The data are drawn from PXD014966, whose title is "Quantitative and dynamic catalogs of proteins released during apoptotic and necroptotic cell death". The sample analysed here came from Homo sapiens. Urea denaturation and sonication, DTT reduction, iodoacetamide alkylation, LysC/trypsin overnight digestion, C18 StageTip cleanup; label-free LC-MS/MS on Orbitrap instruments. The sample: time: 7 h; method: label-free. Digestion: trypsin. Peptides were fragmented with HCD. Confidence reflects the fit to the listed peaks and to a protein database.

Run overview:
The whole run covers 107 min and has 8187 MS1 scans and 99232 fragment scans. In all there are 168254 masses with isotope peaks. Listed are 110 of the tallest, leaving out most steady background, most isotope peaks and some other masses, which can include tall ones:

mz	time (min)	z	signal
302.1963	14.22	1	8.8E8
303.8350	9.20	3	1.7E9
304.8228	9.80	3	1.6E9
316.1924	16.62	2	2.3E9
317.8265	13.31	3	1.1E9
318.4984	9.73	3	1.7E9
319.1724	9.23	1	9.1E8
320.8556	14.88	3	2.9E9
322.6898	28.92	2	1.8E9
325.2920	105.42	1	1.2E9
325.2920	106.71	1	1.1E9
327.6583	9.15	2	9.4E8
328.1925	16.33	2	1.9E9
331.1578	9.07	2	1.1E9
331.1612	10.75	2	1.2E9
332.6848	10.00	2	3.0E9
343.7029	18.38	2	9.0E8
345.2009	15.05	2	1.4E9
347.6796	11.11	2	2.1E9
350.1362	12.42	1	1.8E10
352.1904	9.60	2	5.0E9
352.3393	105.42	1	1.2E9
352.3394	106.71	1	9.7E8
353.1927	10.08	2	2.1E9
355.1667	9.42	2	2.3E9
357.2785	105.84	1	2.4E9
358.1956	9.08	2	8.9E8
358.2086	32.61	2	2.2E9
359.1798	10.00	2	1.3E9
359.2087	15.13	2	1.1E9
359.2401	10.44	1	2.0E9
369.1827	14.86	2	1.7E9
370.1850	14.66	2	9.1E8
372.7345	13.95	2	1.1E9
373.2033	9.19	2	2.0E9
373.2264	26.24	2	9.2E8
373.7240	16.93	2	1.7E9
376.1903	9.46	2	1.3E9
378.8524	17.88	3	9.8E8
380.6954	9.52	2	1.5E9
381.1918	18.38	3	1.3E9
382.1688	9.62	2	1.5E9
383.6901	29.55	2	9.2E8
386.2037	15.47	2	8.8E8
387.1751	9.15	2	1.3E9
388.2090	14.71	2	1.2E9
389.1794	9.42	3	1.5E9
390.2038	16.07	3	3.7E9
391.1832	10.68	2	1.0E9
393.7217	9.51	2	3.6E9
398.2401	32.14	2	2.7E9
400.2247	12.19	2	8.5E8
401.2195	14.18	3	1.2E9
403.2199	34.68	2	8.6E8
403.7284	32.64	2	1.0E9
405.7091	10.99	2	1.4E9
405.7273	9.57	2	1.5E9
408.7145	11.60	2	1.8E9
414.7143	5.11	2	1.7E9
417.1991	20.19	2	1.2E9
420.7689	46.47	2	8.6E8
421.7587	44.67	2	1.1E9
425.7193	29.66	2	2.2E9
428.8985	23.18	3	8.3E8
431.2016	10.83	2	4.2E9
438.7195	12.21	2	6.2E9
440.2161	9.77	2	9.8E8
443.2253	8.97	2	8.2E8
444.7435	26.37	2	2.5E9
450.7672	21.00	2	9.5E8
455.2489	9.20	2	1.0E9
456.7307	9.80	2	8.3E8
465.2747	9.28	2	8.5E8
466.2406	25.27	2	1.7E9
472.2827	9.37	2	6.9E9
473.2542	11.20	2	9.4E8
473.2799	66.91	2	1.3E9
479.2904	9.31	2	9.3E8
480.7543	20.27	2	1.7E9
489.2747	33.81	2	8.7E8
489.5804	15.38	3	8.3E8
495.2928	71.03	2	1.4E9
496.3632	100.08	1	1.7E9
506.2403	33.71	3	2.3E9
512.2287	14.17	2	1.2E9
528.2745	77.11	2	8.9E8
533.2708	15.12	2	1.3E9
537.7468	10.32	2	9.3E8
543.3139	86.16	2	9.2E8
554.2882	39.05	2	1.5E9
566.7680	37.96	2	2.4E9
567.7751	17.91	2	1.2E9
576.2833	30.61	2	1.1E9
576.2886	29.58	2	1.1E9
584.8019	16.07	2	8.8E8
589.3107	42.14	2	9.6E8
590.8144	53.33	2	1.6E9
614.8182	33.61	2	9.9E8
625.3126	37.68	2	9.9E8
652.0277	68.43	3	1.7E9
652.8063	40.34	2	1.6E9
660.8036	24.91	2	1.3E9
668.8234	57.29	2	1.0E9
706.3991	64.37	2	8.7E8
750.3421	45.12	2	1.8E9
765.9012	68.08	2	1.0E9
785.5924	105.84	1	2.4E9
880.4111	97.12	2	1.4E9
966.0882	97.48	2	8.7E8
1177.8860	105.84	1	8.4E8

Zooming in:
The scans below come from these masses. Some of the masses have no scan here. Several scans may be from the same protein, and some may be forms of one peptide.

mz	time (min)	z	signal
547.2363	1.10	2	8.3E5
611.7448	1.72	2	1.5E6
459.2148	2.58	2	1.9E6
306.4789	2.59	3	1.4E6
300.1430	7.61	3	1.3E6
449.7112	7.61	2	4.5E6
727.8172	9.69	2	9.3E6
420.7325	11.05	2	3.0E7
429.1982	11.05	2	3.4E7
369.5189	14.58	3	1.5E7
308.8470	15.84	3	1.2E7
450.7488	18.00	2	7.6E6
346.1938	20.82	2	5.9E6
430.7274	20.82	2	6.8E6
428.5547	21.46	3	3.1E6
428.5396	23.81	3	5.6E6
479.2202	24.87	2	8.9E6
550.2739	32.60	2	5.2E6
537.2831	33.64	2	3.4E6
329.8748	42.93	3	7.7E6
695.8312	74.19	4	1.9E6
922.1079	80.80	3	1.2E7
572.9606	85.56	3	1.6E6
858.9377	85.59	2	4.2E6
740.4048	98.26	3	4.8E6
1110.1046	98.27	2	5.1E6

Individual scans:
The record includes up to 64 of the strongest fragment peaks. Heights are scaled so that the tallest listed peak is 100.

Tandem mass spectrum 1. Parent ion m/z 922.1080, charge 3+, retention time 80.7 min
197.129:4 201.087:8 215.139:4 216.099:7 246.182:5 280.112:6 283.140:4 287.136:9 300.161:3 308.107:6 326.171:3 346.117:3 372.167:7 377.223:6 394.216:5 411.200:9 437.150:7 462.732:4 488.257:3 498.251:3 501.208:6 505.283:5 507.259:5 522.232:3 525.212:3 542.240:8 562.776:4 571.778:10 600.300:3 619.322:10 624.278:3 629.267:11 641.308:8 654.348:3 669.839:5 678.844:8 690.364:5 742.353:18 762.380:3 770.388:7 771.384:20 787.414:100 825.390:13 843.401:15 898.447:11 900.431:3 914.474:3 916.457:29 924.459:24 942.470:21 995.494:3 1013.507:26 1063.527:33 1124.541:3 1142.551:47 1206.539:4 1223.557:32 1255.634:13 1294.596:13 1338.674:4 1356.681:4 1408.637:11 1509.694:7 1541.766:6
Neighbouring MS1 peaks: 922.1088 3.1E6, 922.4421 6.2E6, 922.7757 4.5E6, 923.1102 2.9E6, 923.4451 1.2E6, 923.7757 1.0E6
ID: AYHEQLTVAEITNAC[Carbamidomethyl]FEPANQMVK
Conf.: 99%
From: Tubulin alpha-1C chain (TUBA1C, Q9BQE3)
Ion assignments:
197.129  LT-H2O internal
201.087  AE internal
215.139  LT internal
216.099  TN internal
246.182  y2
280.112  C[Carbamidomethyl]F-CO internal
283.140  PAN internal
287.136  TNA internal
308.107  C[Carbamidomethyl]F internal
346.117  NAC[Carbamidomethyl] internal
372.167  b3
377.223  y3
411.200  PANQ internal
437.150  C[Carbamidomethyl]FE internal
462.732  b8-H2O++
488.257  y4-NH3
498.251  b9-H2O++
501.208  b4
505.283  y4
507.259  b9++
542.240  PANQM internal
562.776  b10-H2O++
571.778  b10++
619.322  y5
629.267  b5
641.308  PANQMV internal
669.839  b12-H2O++
678.844  b12++
690.364  y6
742.353  b6
762.380  b14-H2O++
770.388  y7-NH3
771.384  b14++
787.414  y7
825.390  b7-H2O
843.401  b7
898.447  y8-H2O
914.474  a8
916.457  y8
924.459  b8-H2O
942.470  b8
995.494  b9-H2O
1013.507  b9
1063.527  y9
1124.541  b10-H2O
1142.551  b10
1206.539  y10-NH3
1223.557  y10
1255.634  b11
1294.596  y11
1338.674  b12-H2O
1356.681  b12
1408.637  y12
1509.694  y13
1541.766  b14

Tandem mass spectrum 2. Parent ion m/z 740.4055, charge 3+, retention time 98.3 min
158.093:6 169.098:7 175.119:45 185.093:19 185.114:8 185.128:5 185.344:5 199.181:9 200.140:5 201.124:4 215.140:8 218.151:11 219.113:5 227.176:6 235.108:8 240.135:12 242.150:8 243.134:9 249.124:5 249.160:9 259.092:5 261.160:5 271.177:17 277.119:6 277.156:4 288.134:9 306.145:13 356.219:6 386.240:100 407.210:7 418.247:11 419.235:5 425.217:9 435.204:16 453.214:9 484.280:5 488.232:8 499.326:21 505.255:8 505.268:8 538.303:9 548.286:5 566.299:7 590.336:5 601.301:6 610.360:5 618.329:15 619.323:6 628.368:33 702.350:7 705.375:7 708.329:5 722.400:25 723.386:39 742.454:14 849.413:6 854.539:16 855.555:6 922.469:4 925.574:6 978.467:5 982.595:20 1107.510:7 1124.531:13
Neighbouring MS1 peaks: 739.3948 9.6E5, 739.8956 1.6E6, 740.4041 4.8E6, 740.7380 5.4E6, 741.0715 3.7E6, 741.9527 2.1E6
ID: LYNNITFEELGALLEIPAAK
Conf.: 99%
From: COP9 signalosome complex subunit 4 (COPS4, Q9BT78)
Ion assignments:
169.098  PA internal
185.128  AL internal
199.181  LL-CO internal
200.140  y2-H2O
201.124  y2-NH3
215.140  IT internal
218.151  y2
227.176  LL internal
240.135  PAA internal
242.150  LGA internal
243.134  EL internal
249.124  TF internal
249.160  a2
259.092  EE internal
271.177  y3-H2O
277.119  FE internal
277.156  b2
356.219  LLE internal
386.240  y4
499.326  y5
601.301  b5-NH3
610.360  y6-H2O
618.329  b5
628.368  y6
702.350  b6-NH3
849.413  b7-NH3
854.539  y8
925.574  y9
978.467  b8-NH3
982.595  y10
1107.510  b9-NH3
1124.531  b9

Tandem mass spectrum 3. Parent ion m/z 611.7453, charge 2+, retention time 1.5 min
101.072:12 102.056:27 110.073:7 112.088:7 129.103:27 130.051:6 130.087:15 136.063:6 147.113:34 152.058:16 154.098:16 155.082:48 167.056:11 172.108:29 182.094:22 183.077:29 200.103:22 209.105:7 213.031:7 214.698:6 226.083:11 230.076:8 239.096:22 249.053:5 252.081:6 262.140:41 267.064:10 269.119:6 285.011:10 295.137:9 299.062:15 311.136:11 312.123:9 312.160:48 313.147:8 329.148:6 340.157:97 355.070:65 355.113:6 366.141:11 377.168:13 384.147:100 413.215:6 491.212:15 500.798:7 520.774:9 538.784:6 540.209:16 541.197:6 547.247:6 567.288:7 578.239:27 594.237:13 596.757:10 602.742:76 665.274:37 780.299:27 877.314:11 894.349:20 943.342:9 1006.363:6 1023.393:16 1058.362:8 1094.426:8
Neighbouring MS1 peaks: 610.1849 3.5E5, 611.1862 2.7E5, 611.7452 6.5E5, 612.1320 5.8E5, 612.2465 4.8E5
ID: QAENDSSNDDK
Conf.: 99%
From: Serrate RNA effector molecule homolog (SRRT, Q9BXP5)
Ion assignments:
101.072  a1
102.056  immonium E
129.103  y1-H2O
130.087  y1-NH3
147.113  y1
172.108  a2
182.094  b2-H2O
183.077  b2-NH3
200.103  b2
230.076  ND internal
262.140  y2
311.136  b3-H2O
312.123  b3-NH3
329.148  b3
377.168  y3
491.212  y4
540.209  b5-H2O
541.197  b5-NH3
578.239  y5
602.742  parent-H2O++
665.274  y6
780.299  y7
877.314  y8-NH3
894.349  y8
943.342  b9-H2O
1006.363  y9-NH3
1023.393  y9
1058.362  b10-H2O
1094.426  y10

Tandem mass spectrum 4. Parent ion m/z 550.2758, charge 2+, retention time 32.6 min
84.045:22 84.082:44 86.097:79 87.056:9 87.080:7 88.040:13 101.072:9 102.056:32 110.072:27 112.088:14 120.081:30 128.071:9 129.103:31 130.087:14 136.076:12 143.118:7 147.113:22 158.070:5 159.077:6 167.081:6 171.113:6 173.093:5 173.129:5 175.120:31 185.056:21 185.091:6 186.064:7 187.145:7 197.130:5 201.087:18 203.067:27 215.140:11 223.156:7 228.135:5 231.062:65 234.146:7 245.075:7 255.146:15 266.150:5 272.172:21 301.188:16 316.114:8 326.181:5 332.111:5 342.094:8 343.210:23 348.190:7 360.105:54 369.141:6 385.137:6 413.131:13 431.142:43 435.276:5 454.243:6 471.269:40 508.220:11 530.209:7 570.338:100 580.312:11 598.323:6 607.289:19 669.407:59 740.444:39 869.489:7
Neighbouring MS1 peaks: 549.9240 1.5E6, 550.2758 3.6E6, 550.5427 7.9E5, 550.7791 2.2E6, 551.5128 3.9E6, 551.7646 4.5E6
ID: DDEAVVQAPR
Conf.: 90%
From: Nuclear pore complex protein Nup214 (NUP214, P35658)
Ion assignments:
84.045  immonium E-H2O
88.040  a1
101.072  immonium Q
102.056  immonium E
112.088  immonium R-NH3
143.118  AV-CO internal
171.113  AV internal
173.093  EA-CO internal
175.120  y1
201.087  EA internal
203.067  a2
228.135  VQ internal
231.062  b2
255.146  y2-NH3
272.172  y2
316.114  DEA internal
326.181  y3-NH3
332.111  a3
342.094  b3-H2O
343.210  y3
360.105  b3
413.131  b4-H2O
431.142  b4
454.243  y4-NH3
471.269  y4
530.209  b5
570.338  y5
669.407  y6
740.444  y7
869.489  y8

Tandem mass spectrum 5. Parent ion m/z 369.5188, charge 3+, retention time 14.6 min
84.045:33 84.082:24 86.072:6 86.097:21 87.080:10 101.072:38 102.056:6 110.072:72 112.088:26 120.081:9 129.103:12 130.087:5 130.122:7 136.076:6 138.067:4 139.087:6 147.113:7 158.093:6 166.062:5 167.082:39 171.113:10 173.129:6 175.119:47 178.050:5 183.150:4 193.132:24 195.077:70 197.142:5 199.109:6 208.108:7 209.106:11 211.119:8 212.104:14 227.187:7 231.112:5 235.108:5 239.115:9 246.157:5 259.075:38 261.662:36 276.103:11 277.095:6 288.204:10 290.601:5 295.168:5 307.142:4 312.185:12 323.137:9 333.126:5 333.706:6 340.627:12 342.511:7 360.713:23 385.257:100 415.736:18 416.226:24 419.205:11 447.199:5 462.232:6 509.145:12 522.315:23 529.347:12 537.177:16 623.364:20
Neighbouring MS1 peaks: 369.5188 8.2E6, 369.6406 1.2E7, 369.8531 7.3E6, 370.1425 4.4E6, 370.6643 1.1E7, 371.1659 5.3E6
ID: no reliable match

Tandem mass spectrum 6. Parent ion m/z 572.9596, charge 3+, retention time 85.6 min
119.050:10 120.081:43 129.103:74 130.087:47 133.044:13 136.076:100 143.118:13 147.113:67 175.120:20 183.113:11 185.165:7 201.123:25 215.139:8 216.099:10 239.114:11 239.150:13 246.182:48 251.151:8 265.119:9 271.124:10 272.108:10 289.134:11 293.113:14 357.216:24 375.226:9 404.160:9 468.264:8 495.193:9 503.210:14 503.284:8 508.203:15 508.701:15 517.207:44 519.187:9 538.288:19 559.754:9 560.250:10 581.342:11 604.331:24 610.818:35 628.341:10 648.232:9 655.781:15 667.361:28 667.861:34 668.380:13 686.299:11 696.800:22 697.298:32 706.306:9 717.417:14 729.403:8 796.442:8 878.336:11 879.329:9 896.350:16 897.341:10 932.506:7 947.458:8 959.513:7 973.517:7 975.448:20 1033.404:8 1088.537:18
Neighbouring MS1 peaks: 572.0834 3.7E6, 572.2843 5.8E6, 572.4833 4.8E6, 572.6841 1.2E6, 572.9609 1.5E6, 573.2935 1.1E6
ID: QDLEAEVSQLTGEVAK
Conf.: 90%
From: Protein diaphanous homolog 1 (DIAPH1, O60610)
Ion assignments:
129.103  y1-H2O
130.087  y1-NH3
147.113  y1
201.123  y2-NH3
216.099  a2
503.284  y5
604.331  y6
686.299  b6
717.417  y7
932.506  y9

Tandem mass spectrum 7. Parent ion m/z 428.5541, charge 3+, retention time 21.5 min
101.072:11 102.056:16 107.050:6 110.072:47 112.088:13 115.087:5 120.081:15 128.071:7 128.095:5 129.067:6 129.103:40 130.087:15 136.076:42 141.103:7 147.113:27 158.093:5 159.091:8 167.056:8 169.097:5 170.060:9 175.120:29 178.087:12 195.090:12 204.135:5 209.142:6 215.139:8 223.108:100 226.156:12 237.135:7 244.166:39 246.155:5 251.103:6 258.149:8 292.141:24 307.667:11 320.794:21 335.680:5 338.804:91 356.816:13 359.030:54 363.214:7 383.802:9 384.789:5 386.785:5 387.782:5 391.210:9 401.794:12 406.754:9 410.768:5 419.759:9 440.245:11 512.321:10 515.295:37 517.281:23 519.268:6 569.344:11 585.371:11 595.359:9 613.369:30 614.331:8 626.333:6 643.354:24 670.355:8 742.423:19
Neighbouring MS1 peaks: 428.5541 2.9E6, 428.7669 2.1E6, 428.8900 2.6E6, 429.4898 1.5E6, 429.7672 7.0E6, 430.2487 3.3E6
ID: SYPGHVQPATAR
Conf.: 99%
From: Protein Hook homolog 3 (HOOK3, Q86VS8)
Ion assignments:
101.072  immonium Q
110.072  immonium H
112.088  immonium R-NH3
136.076  immonium Y
158.093  y1-NH3
175.120  y1
223.108  a2
246.155  y2
251.103  b2
258.149  y5++
292.141  PGH internal
391.210  PGHV internal
440.245  y8++
515.295  y5
517.281  y10++
519.268  PGHVQ internal
626.333  y6-NH3
643.354  y6
742.423  y7

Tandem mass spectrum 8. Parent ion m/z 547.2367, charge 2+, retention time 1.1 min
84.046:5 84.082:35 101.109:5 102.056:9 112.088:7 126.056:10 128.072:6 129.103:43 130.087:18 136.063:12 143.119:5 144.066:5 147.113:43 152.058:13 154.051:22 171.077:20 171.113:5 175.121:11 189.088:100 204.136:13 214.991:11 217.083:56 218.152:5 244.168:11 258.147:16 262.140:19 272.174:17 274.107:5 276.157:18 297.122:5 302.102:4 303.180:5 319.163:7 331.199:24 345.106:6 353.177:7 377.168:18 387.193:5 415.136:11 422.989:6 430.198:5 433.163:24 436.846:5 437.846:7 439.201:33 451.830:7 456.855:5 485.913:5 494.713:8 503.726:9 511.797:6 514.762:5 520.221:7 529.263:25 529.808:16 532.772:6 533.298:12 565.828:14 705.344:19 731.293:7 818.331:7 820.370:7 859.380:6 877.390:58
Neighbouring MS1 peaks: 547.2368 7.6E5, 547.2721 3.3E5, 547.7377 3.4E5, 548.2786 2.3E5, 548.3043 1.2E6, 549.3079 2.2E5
ID: SEGDGDKEEK
Conf.: 99%
From: Serrate RNA effector molecule homolog (SRRT, Q9BXP5)
Ion assignments:
84.046  immonium E-H2O
84.082  immonium K-NH3
101.109  immonium K
102.056  immonium E
129.103  y1-H2O
130.087  y1-NH3
147.113  y1
189.088  a2
217.083  b2
258.147  y2-H2O
274.107  b3
276.157  y2
302.102  EGD internal
345.106  GDGD internal
353.177  y6++
387.193  y3-H2O
430.198  y8-H2O++
439.201  y8++
494.713  y9-H2O++
503.726  y9++
533.298  y4
705.344  y6
818.331  b8
820.370  y7
859.380  y8-H2O
877.390  y8

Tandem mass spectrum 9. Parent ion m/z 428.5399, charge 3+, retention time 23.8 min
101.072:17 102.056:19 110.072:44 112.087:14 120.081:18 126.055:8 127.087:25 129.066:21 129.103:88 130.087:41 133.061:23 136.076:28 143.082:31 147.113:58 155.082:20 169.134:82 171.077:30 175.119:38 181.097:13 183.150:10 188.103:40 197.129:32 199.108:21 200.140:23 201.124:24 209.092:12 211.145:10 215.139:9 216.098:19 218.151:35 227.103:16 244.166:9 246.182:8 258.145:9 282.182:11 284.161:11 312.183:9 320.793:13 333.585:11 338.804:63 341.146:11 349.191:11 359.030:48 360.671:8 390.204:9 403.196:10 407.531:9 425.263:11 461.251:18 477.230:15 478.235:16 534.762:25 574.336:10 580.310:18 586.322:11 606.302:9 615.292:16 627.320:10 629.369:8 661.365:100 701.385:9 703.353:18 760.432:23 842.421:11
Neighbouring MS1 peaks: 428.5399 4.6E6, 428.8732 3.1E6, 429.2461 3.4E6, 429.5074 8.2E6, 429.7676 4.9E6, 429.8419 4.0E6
ID: NTPENLHEMAK
Conf.: 99%
From: Endoribonuclease LACTB2 (LACTB2, Q53H82)
Ion assignments:
102.056  immonium E
110.072  immonium H
129.103  y1-H2O
130.087  y1-NH3
147.113  y1
188.103  a2
200.140  y2-H2O
201.124  y2-NH3
216.098  b2
218.151  y2
341.146  PEN internal
349.191  y3
477.230  y8-H2O++
478.235  y4
534.762  y9++
615.292  y5
842.421  y7

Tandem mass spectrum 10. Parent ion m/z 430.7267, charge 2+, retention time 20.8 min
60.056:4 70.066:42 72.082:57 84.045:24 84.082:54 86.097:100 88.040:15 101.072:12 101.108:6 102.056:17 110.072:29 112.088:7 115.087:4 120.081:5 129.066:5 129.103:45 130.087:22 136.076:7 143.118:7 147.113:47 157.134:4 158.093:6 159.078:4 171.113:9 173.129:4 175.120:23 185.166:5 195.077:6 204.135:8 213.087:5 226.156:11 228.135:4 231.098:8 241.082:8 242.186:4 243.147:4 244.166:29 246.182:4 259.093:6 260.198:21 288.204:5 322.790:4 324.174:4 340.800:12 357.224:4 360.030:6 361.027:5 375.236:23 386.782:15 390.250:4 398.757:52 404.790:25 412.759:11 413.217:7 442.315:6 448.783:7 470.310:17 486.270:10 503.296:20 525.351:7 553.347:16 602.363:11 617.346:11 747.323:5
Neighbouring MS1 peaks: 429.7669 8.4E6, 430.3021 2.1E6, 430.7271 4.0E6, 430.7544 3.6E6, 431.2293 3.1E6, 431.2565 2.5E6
ID: EEVQSLR
Conf.: 98%
From: Nuclear mitotic apparatus protein 1 (NUMA1, Q14980)
Ion assignments:
72.082  immonium V
84.045  immonium E-H2O
86.097  immonium L/I
101.072  immonium Q
102.056  a1
112.088  immonium R-NH3
158.093  y1-NH3
175.120  y1
231.098  a2
241.082  b2-H2O
243.147  y4-H2O++
259.093  b2
288.204  y2
357.224  y3-H2O
375.236  y3
486.270  y4-NH3
503.296  y4
602.363  y5

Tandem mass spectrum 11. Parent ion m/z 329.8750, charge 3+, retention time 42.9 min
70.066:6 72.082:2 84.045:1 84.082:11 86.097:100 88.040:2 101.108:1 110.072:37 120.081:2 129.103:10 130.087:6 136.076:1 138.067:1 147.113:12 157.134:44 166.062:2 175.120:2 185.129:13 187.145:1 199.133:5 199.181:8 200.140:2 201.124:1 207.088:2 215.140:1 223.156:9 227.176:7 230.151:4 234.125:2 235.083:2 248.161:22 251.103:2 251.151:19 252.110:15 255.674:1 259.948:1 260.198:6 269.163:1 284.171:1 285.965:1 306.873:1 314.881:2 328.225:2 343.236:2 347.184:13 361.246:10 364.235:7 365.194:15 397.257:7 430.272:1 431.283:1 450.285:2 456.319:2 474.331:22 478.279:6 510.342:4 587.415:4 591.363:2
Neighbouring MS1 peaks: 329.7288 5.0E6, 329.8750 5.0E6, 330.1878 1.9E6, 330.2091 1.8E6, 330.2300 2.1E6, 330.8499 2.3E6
ID: HNLLLHLK
Conf.: 99%
From: Endoribonuclease LACTB2 (LACTB2, Q53H82)
Ion assignments:
84.082  immonium K-NH3
86.097  immonium L/I
101.108  immonium K
110.072  immonium H
129.103  y1-H2O
130.087  y1-NH3
147.113  y1
199.133  y3++
199.181  LL-CO internal
223.156  LH-CO internal
227.176  LL internal
235.083  b2-NH3
251.151  LH internal
252.110  b2
255.674  y4++
260.198  y2
347.184  b3-H2O
364.235  LLH internal
365.194  b3
397.257  y3
450.285  a4
478.279  b4
510.342  y4
591.363  b5

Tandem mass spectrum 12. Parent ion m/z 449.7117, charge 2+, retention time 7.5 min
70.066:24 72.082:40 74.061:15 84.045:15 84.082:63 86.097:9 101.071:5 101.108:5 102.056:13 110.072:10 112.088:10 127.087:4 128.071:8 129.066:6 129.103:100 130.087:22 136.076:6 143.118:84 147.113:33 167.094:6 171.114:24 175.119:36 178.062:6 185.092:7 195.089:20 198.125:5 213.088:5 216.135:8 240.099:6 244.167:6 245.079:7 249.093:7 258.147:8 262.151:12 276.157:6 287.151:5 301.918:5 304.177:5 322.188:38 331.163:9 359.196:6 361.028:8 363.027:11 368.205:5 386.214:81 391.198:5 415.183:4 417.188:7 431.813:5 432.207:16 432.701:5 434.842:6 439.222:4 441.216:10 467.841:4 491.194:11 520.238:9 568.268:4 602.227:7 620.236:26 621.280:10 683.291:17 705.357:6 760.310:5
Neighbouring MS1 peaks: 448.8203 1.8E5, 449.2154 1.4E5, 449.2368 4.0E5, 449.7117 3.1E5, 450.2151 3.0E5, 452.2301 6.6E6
ID: SKDEYEK
Conf.: 90%
From: Serine/arginine-rich splicing factor 6 (SRSF6, Q13247)
Ion assignments:
84.045  immonium E-H2O
84.082  immonium K-NH3
101.108  immonium K
102.056  immonium E
129.103  y1-H2O
130.087  y1-NH3
136.076  immonium Y
147.113  y1
198.125  b2-H2O
216.135  b2
258.147  y2-H2O
276.157  y2
331.163  b3
439.222  y3
568.268  y4
683.291  y5

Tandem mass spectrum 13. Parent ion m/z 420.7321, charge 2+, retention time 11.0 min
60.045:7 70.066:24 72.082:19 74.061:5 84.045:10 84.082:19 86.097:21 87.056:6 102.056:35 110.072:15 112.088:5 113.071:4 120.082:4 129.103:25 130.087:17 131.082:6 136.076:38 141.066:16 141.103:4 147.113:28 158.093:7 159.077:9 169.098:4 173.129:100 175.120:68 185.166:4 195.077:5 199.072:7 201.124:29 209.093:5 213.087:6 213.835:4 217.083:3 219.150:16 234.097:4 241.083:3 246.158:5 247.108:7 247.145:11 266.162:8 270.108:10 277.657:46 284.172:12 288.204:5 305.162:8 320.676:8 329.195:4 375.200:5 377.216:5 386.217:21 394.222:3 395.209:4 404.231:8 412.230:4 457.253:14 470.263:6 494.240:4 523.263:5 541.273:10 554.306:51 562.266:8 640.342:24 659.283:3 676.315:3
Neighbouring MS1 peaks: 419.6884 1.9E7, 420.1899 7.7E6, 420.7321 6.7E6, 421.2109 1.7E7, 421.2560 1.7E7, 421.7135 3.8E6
ID: SLVEQHK
Conf.: 99%
From: Nuclear mitotic apparatus protein 1 (NUMA1, Q14980)
Ion assignments:
60.045  a1
72.082  immonium V
84.045  immonium E-H2O
84.082  immonium K-NH3
86.097  immonium L/I
102.056  immonium E
110.072  immonium H
129.103  y1-H2O
130.087  y1-NH3
147.113  y1
173.129  a2
201.124  b2
266.162  y2-H2O
284.172  y2
320.676  y5++
377.216  y6++
394.222  y3-H2O
395.209  y3-NH3
412.230  y3
470.263  LVEQ internal
494.240  VEQH internal
523.263  y4-H2O
541.273  y4
640.342  y5

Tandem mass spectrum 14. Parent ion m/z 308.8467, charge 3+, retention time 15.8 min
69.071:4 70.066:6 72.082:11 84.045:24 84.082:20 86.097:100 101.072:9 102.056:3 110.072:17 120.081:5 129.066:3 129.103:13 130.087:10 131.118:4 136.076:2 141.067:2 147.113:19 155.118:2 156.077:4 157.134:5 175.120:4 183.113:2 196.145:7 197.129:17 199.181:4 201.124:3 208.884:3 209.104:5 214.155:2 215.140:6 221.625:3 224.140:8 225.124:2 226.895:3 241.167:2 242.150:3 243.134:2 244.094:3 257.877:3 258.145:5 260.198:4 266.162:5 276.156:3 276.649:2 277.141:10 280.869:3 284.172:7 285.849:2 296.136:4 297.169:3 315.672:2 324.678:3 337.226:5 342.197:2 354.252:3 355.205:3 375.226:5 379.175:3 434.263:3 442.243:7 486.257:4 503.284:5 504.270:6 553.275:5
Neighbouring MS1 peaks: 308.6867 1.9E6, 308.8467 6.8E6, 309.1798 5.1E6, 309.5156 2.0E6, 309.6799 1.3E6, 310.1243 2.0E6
ID: QLLQSAHK
Conf.: 99%
From: Anamorsin (CIAPIN1, Q6FI81)
Ion assignments:
84.045  immonium Q-NH3
84.082  immonium K-NH3
86.097  immonium L/I
101.072  a1
110.072  immonium H
129.103  y1-H2O
130.087  y1-NH3
147.113  y1
209.104  AH internal
214.155  a2
221.625  y4++
224.140  b2-H2O
225.124  b2-NH3
242.150  b2
266.162  y2-H2O
276.649  y5-H2O++
277.141  y5-NH3++
284.172  y2
296.136  SAH internal
337.226  b3-H2O
342.197  y6++
355.205  y3
442.243  y4
553.275  y5-NH3

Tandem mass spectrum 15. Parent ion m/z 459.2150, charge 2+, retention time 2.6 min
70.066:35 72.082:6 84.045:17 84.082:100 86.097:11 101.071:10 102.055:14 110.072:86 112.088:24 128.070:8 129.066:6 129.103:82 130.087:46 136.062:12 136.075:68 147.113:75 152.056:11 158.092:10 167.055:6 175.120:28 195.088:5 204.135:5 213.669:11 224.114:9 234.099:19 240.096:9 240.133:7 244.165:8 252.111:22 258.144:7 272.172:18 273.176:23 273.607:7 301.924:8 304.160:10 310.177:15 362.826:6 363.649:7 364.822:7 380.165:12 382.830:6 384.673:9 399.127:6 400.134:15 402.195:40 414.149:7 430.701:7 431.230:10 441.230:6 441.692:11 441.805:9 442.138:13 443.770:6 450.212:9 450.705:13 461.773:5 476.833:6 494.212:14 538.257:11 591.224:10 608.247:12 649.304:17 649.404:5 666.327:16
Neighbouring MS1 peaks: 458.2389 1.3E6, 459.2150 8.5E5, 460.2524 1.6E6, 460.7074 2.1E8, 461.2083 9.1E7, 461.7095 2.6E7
ID: GGHQNNYK
Conf.: 99%
From: Heterogeneous nuclear ribonucleoprotein A/B (HNRNPAB, Q99729)
Ion assignments:
84.045  immonium Q-NH3
84.082  immonium K-NH3
101.071  immonium Q
110.072  immonium H
129.103  y1-H2O
130.087  y1-NH3
136.075  immonium Y
147.113  y1
195.088  GH internal
224.114  a3
234.099  b3-H2O
252.111  b3
310.177  y2
380.165  b4
402.195  y6++
430.701  y7++
450.212  parent-H2O++
450.705  parent-NH3++
494.212  b5
538.257  y4
591.224  b6-NH3
608.247  b6
649.304  y5-NH3
666.327  y5

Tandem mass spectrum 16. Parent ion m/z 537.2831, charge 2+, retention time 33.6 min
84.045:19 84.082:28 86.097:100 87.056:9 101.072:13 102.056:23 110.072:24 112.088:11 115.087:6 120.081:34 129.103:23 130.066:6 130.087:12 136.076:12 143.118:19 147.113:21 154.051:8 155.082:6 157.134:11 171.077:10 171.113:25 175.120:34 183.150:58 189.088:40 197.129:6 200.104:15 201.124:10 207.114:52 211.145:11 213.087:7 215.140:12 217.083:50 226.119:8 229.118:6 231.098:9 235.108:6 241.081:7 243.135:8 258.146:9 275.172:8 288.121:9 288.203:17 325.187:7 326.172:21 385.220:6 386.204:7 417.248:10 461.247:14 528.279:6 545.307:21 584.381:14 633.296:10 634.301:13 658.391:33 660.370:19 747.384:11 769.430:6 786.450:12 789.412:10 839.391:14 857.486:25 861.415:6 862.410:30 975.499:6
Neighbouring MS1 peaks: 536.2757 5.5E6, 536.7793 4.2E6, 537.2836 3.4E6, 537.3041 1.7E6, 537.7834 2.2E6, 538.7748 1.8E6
ID: SEAQLQEIR
Conf.: 99%
From: Nuclear pore complex protein Nup214 (NUP214, P35658)
Ion assignments:
84.045  immonium E-H2O
86.097  immonium L/I
101.072  immonium Q
102.056  immonium E
112.088  immonium R-NH3
175.120  y1
189.088  a2
217.083  b2
288.121  b3
288.203  y2
385.220  y6-NH3++
417.248  y3
528.279  parent-H2O++
545.307  y4
658.391  y5
769.430  y6-NH3
786.450  y6
857.486  y7

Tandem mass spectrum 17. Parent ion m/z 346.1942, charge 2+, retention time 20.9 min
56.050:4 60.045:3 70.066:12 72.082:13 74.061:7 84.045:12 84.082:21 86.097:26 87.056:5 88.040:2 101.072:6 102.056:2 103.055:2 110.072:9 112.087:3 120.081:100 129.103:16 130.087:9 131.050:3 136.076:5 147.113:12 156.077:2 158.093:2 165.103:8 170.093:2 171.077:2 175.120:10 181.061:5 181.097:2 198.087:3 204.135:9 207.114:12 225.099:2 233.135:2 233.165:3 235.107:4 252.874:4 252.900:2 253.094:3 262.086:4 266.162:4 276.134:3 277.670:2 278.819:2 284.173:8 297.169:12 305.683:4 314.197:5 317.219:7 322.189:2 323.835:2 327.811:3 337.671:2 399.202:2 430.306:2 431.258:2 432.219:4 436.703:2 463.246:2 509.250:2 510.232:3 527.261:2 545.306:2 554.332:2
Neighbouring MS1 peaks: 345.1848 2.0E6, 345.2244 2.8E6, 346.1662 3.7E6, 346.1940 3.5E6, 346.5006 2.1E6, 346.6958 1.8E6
ID: M[Oxidation]LGGLGK
Conf.: 95%
From: Protein FAM25A (FAM25A, B3EWG3)
Ion assignments:
84.082  immonium K-NH3
86.097  immonium L/I
129.103  y1-H2O
130.087  y1-NH3
147.113  y1
204.135  y2
233.135  a2
314.197  parent-CH4SO++
317.219  y3
431.258  y5
527.261  b6-H2O

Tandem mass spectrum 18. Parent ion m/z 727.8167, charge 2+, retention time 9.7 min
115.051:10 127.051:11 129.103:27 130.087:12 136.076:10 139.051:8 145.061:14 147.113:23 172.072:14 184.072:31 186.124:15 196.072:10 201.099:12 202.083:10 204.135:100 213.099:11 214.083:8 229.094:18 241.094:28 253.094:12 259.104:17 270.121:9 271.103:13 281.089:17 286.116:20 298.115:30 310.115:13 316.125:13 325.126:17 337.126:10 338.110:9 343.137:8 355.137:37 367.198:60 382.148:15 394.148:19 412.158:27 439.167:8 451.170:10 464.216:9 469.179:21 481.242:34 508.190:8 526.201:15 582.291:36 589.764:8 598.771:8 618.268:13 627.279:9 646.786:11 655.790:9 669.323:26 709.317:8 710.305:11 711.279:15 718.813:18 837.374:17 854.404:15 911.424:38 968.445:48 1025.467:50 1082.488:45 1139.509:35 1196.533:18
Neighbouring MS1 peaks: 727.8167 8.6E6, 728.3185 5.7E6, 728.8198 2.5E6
ID: GSGGGGGGGGQGSTNYGK
Conf.: 99%
From: a variant or close relative of Heterogeneous nuclear ribonucleoprotein A/B (HNRNPAB, Q99729)
Ion assignments:
115.051  GG internal
127.051  b2-H2O
129.103  y1-H2O
130.087  y1-NH3
136.076  immonium Y
145.061  b2
147.113  y1
172.072  GGG internal
184.072  b3-H2O
186.124  y2-H2O
202.083  b3
204.135  y2
229.094  GGGG internal
241.094  b4-H2O
259.104  b4
298.115  b5-H2O
316.125  b5
355.137  b6-H2O
367.198  y3
412.158  b7-H2O
464.216  y4-NH3
469.179  b8-H2O
481.242  y4
526.201  b9-H2O
582.291  y5
589.764  y14-H2O++
598.771  y14++
627.279  y15++
646.786  y16-H2O++
655.790  y16++
669.323  y6
709.317  y7-NH3
711.279  b11-H2O
718.813  parent-H2O++
837.374  y8-NH3
854.404  y8
911.424  y9
968.445  y10
1025.467  y11
1082.488  y12
1139.509  y13
1196.533  y14

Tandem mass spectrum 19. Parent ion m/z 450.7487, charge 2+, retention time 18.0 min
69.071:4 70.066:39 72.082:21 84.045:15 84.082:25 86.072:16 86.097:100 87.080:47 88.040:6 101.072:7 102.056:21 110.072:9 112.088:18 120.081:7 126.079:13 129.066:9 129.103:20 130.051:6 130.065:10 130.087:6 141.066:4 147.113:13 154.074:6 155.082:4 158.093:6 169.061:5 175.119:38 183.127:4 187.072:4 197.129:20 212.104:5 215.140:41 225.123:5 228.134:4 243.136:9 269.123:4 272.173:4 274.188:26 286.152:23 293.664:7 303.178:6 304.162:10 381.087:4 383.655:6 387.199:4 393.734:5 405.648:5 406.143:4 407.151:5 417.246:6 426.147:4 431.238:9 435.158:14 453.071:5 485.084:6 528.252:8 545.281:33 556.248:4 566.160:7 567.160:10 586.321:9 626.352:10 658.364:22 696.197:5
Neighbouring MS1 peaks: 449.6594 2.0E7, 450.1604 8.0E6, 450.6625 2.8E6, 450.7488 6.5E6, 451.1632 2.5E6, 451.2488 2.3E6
ID: EIINQQR
Conf.: 98%
From: Nuclear pore complex protein Nup214 (NUP214, P35658)
Ion assignments:
84.045  immonium E-H2O
86.097  immonium L/I
101.072  immonium Q
102.056  a1
112.088  immonium R-NH3
158.093  y1-NH3
175.119  y1
215.140  a2
225.123  b2-H2O
243.136  b2
286.152  y2-NH3
303.178  y2
431.238  y3
528.252  y4-NH3
545.281  y4
658.364  y5

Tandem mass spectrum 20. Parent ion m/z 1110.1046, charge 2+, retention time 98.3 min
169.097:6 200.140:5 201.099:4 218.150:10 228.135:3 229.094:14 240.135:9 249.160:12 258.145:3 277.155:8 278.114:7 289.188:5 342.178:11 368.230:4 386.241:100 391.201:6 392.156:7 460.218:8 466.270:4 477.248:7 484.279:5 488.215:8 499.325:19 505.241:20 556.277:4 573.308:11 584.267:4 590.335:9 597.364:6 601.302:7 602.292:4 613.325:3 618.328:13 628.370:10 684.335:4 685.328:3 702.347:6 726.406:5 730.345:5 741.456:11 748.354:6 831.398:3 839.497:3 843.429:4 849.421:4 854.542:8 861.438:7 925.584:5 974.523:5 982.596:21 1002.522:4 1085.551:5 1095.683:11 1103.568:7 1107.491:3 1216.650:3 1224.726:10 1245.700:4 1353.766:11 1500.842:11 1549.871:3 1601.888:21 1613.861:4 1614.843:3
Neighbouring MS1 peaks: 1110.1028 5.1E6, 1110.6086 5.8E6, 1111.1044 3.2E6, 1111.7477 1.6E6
Same neutral mass as scan 2, in a different charge state and at about the same time. Shared peaks include that scan's b5, y2, y4, y5, y6, y8, y9 and y10.
ID: LYNNITFEELGALLEIPAAK
Conf.: 99%
From: COP9 signalosome complex subunit 4 (COPS4, Q9BT78)
Ion assignments:
169.097  PA internal
200.140  y2-H2O
201.099  NN-CO internal
218.150  y2
228.135  NI internal
229.094  NN internal
240.135  PAA internal
249.160  a2
277.155  b2
278.114  YN internal
289.188  y3
342.178  NNI internal
368.230  y4-H2O
386.241  y4
391.201  b3
392.156  YNN internal
477.248  a4
488.215  b4-NH3
499.325  y5
505.241  b4
590.335  a5
601.302  b5-NH3
618.328  b5
628.370  y6
702.347  b6-NH3
741.456  y7
849.421  b7-NH3
854.542  y8
925.584  y9
982.596  y10
1095.683  y11
1107.491  b9-NH3
1224.726  y12
1353.766  y13
1500.842  y14
1601.888  y15

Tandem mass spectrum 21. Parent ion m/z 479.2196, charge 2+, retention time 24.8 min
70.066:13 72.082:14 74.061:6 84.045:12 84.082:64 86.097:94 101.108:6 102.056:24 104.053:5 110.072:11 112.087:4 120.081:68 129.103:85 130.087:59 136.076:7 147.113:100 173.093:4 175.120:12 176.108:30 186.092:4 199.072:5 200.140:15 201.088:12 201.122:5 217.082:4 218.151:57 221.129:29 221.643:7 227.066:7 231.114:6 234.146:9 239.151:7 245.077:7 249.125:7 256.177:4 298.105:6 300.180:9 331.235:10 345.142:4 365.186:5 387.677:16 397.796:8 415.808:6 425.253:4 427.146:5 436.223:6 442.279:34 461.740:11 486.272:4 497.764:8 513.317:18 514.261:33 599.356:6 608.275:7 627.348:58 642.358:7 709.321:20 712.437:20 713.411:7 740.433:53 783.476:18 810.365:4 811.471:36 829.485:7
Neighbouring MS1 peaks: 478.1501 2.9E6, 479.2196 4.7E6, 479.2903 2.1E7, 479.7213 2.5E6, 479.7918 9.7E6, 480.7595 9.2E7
ID: FTTGDAMSK
Conf.: 99%
From: Coactosin-like protein (COTL1, Q14019)
Ion assignments:
74.061  immonium T
84.082  immonium K-NH3
101.108  immonium K
104.053  immonium M
120.081  immonium F
129.103  y1-H2O
130.087  y1-NH3
147.113  y1
221.129  a2
231.114  b2-H2O
234.146  y2
249.125  b2
345.142  TGDA internal
365.186  y3
436.223  y4
608.275  y6
709.321  y7
810.365  y8

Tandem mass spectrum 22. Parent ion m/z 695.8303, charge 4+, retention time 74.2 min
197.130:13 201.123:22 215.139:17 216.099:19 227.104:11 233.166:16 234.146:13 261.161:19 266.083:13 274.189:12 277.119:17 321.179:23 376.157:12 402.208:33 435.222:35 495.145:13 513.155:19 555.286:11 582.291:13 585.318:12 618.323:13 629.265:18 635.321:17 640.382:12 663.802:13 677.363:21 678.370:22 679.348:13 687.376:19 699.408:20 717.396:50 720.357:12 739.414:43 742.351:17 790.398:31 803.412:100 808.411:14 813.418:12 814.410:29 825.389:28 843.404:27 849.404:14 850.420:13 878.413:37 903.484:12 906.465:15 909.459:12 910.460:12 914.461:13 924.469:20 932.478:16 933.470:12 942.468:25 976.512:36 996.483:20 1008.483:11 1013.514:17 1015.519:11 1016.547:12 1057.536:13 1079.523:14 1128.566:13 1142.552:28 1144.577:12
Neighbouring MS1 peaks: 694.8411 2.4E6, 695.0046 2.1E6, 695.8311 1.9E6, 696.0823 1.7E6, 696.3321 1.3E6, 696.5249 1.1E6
Relative to scan 1, this peptide measures about 15.99 Da heavier. The peaks in common include scan 1's b5, b6, b7, b8, b9 and b10. Moved by the same mass: that scan's y5 to 635.321, y7 to 803.412, y9 to 1079.523.
ID: AYHEQLTVAEITNAC[Carbamidomethyl]FEPANQM[Oxidation]VK
Conf.: 90%
From: Tubulin alpha-1C chain (TUBA1C, Q9BQE3)
Ion assignments:
402.208  y7++
629.265  b5
635.321  y5
739.414  y7-CH4SO
742.351  b6
803.412  y7
825.389  b7-H2O
843.404  b7
849.404  y22+++
924.469  b8-H2O
942.468  b8
996.483  b9-NH3
1013.514  b9
1015.519  y9-CH4SO
1079.523  y9
1142.552  b10

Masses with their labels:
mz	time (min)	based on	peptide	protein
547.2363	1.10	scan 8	SEGDGDKEEK	SRRT
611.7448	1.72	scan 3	QAENDSSNDDK	SRRT
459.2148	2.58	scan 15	GGHQNNYK	HNRNPAB
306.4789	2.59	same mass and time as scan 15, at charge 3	GGHQNNYK	HNRNPAB
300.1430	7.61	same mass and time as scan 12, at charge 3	SKDEYEK	SRSF6
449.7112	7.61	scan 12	SKDEYEK	SRSF6
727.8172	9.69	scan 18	GSGGGGGGGGQGSTNYGK	a variant or close relative of HNRNPAB
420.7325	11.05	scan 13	SLVEQHK	NUMA1
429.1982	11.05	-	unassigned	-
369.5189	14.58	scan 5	unassigned	-
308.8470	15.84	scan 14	QLLQSAHK	CIAPIN1
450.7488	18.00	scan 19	EIINQQR	NUP214
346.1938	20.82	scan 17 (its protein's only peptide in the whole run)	M[Oxidation]LGGLGK	FAM25A (rests on one peptide)
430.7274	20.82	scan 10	EEVQSLR	NUMA1
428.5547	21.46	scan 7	SYPGHVQPATAR	HOOK3
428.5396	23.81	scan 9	NTPENLHEMAK	LACTB2
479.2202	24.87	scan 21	FTTGDAMSK	COTL1
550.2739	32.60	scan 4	DDEAVVQAPR	NUP214
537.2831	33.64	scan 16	SEAQLQEIR	NUP214
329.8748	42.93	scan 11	HNLLLHLK	LACTB2
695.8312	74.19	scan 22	AYHEQLTVAEITNAC[Carbamidomethyl]FEPANQM[Oxidation]VK	TUBA1C
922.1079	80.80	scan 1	AYHEQLTVAEITNAC[Carbamidomethyl]FEPANQMVK	TUBA1C
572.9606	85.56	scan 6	QDLEAEVSQLTGEVAK	DIAPH1
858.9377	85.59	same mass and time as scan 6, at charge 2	QDLEAEVSQLTGEVAK	DIAPH1
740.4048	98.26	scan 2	LYNNITFEELGALLEIPAAK	COPS4
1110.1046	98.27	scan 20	LYNNITFEELGALLEIPAAK	COPS4

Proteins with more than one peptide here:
- Scans 3 and 8: 2 peptides of Serrate RNA effector molecule homolog (SRRT, Q9BXP5). These scans cover residues 314-324 and 328-337 of its 876 residues.
- Scans 4, 16 and 19: 3 peptides of Nuclear pore complex protein Nup214 (NUP214, P35658). These scans cover residues 807-815, 866-872 and 1005-1014 of its 2090 residues.
- Scans 9 and 11: 2 peptides of Endoribonuclease LACTB2 (LACTB2, Q53H82). These scans cover residues 248-266 of its 288 residues.
- Scans 10 and 13: 2 peptides of Nuclear mitotic apparatus protein 1 (NUMA1, Q14980). These scans cover residues 745-751 and 1292-1298 of its 2115 residues.
- Scans 15 and 18: 2 peptides of Heterogeneous nuclear ribonucleoprotein A/B (HNRNPAB, Q99729) or of its close relatives.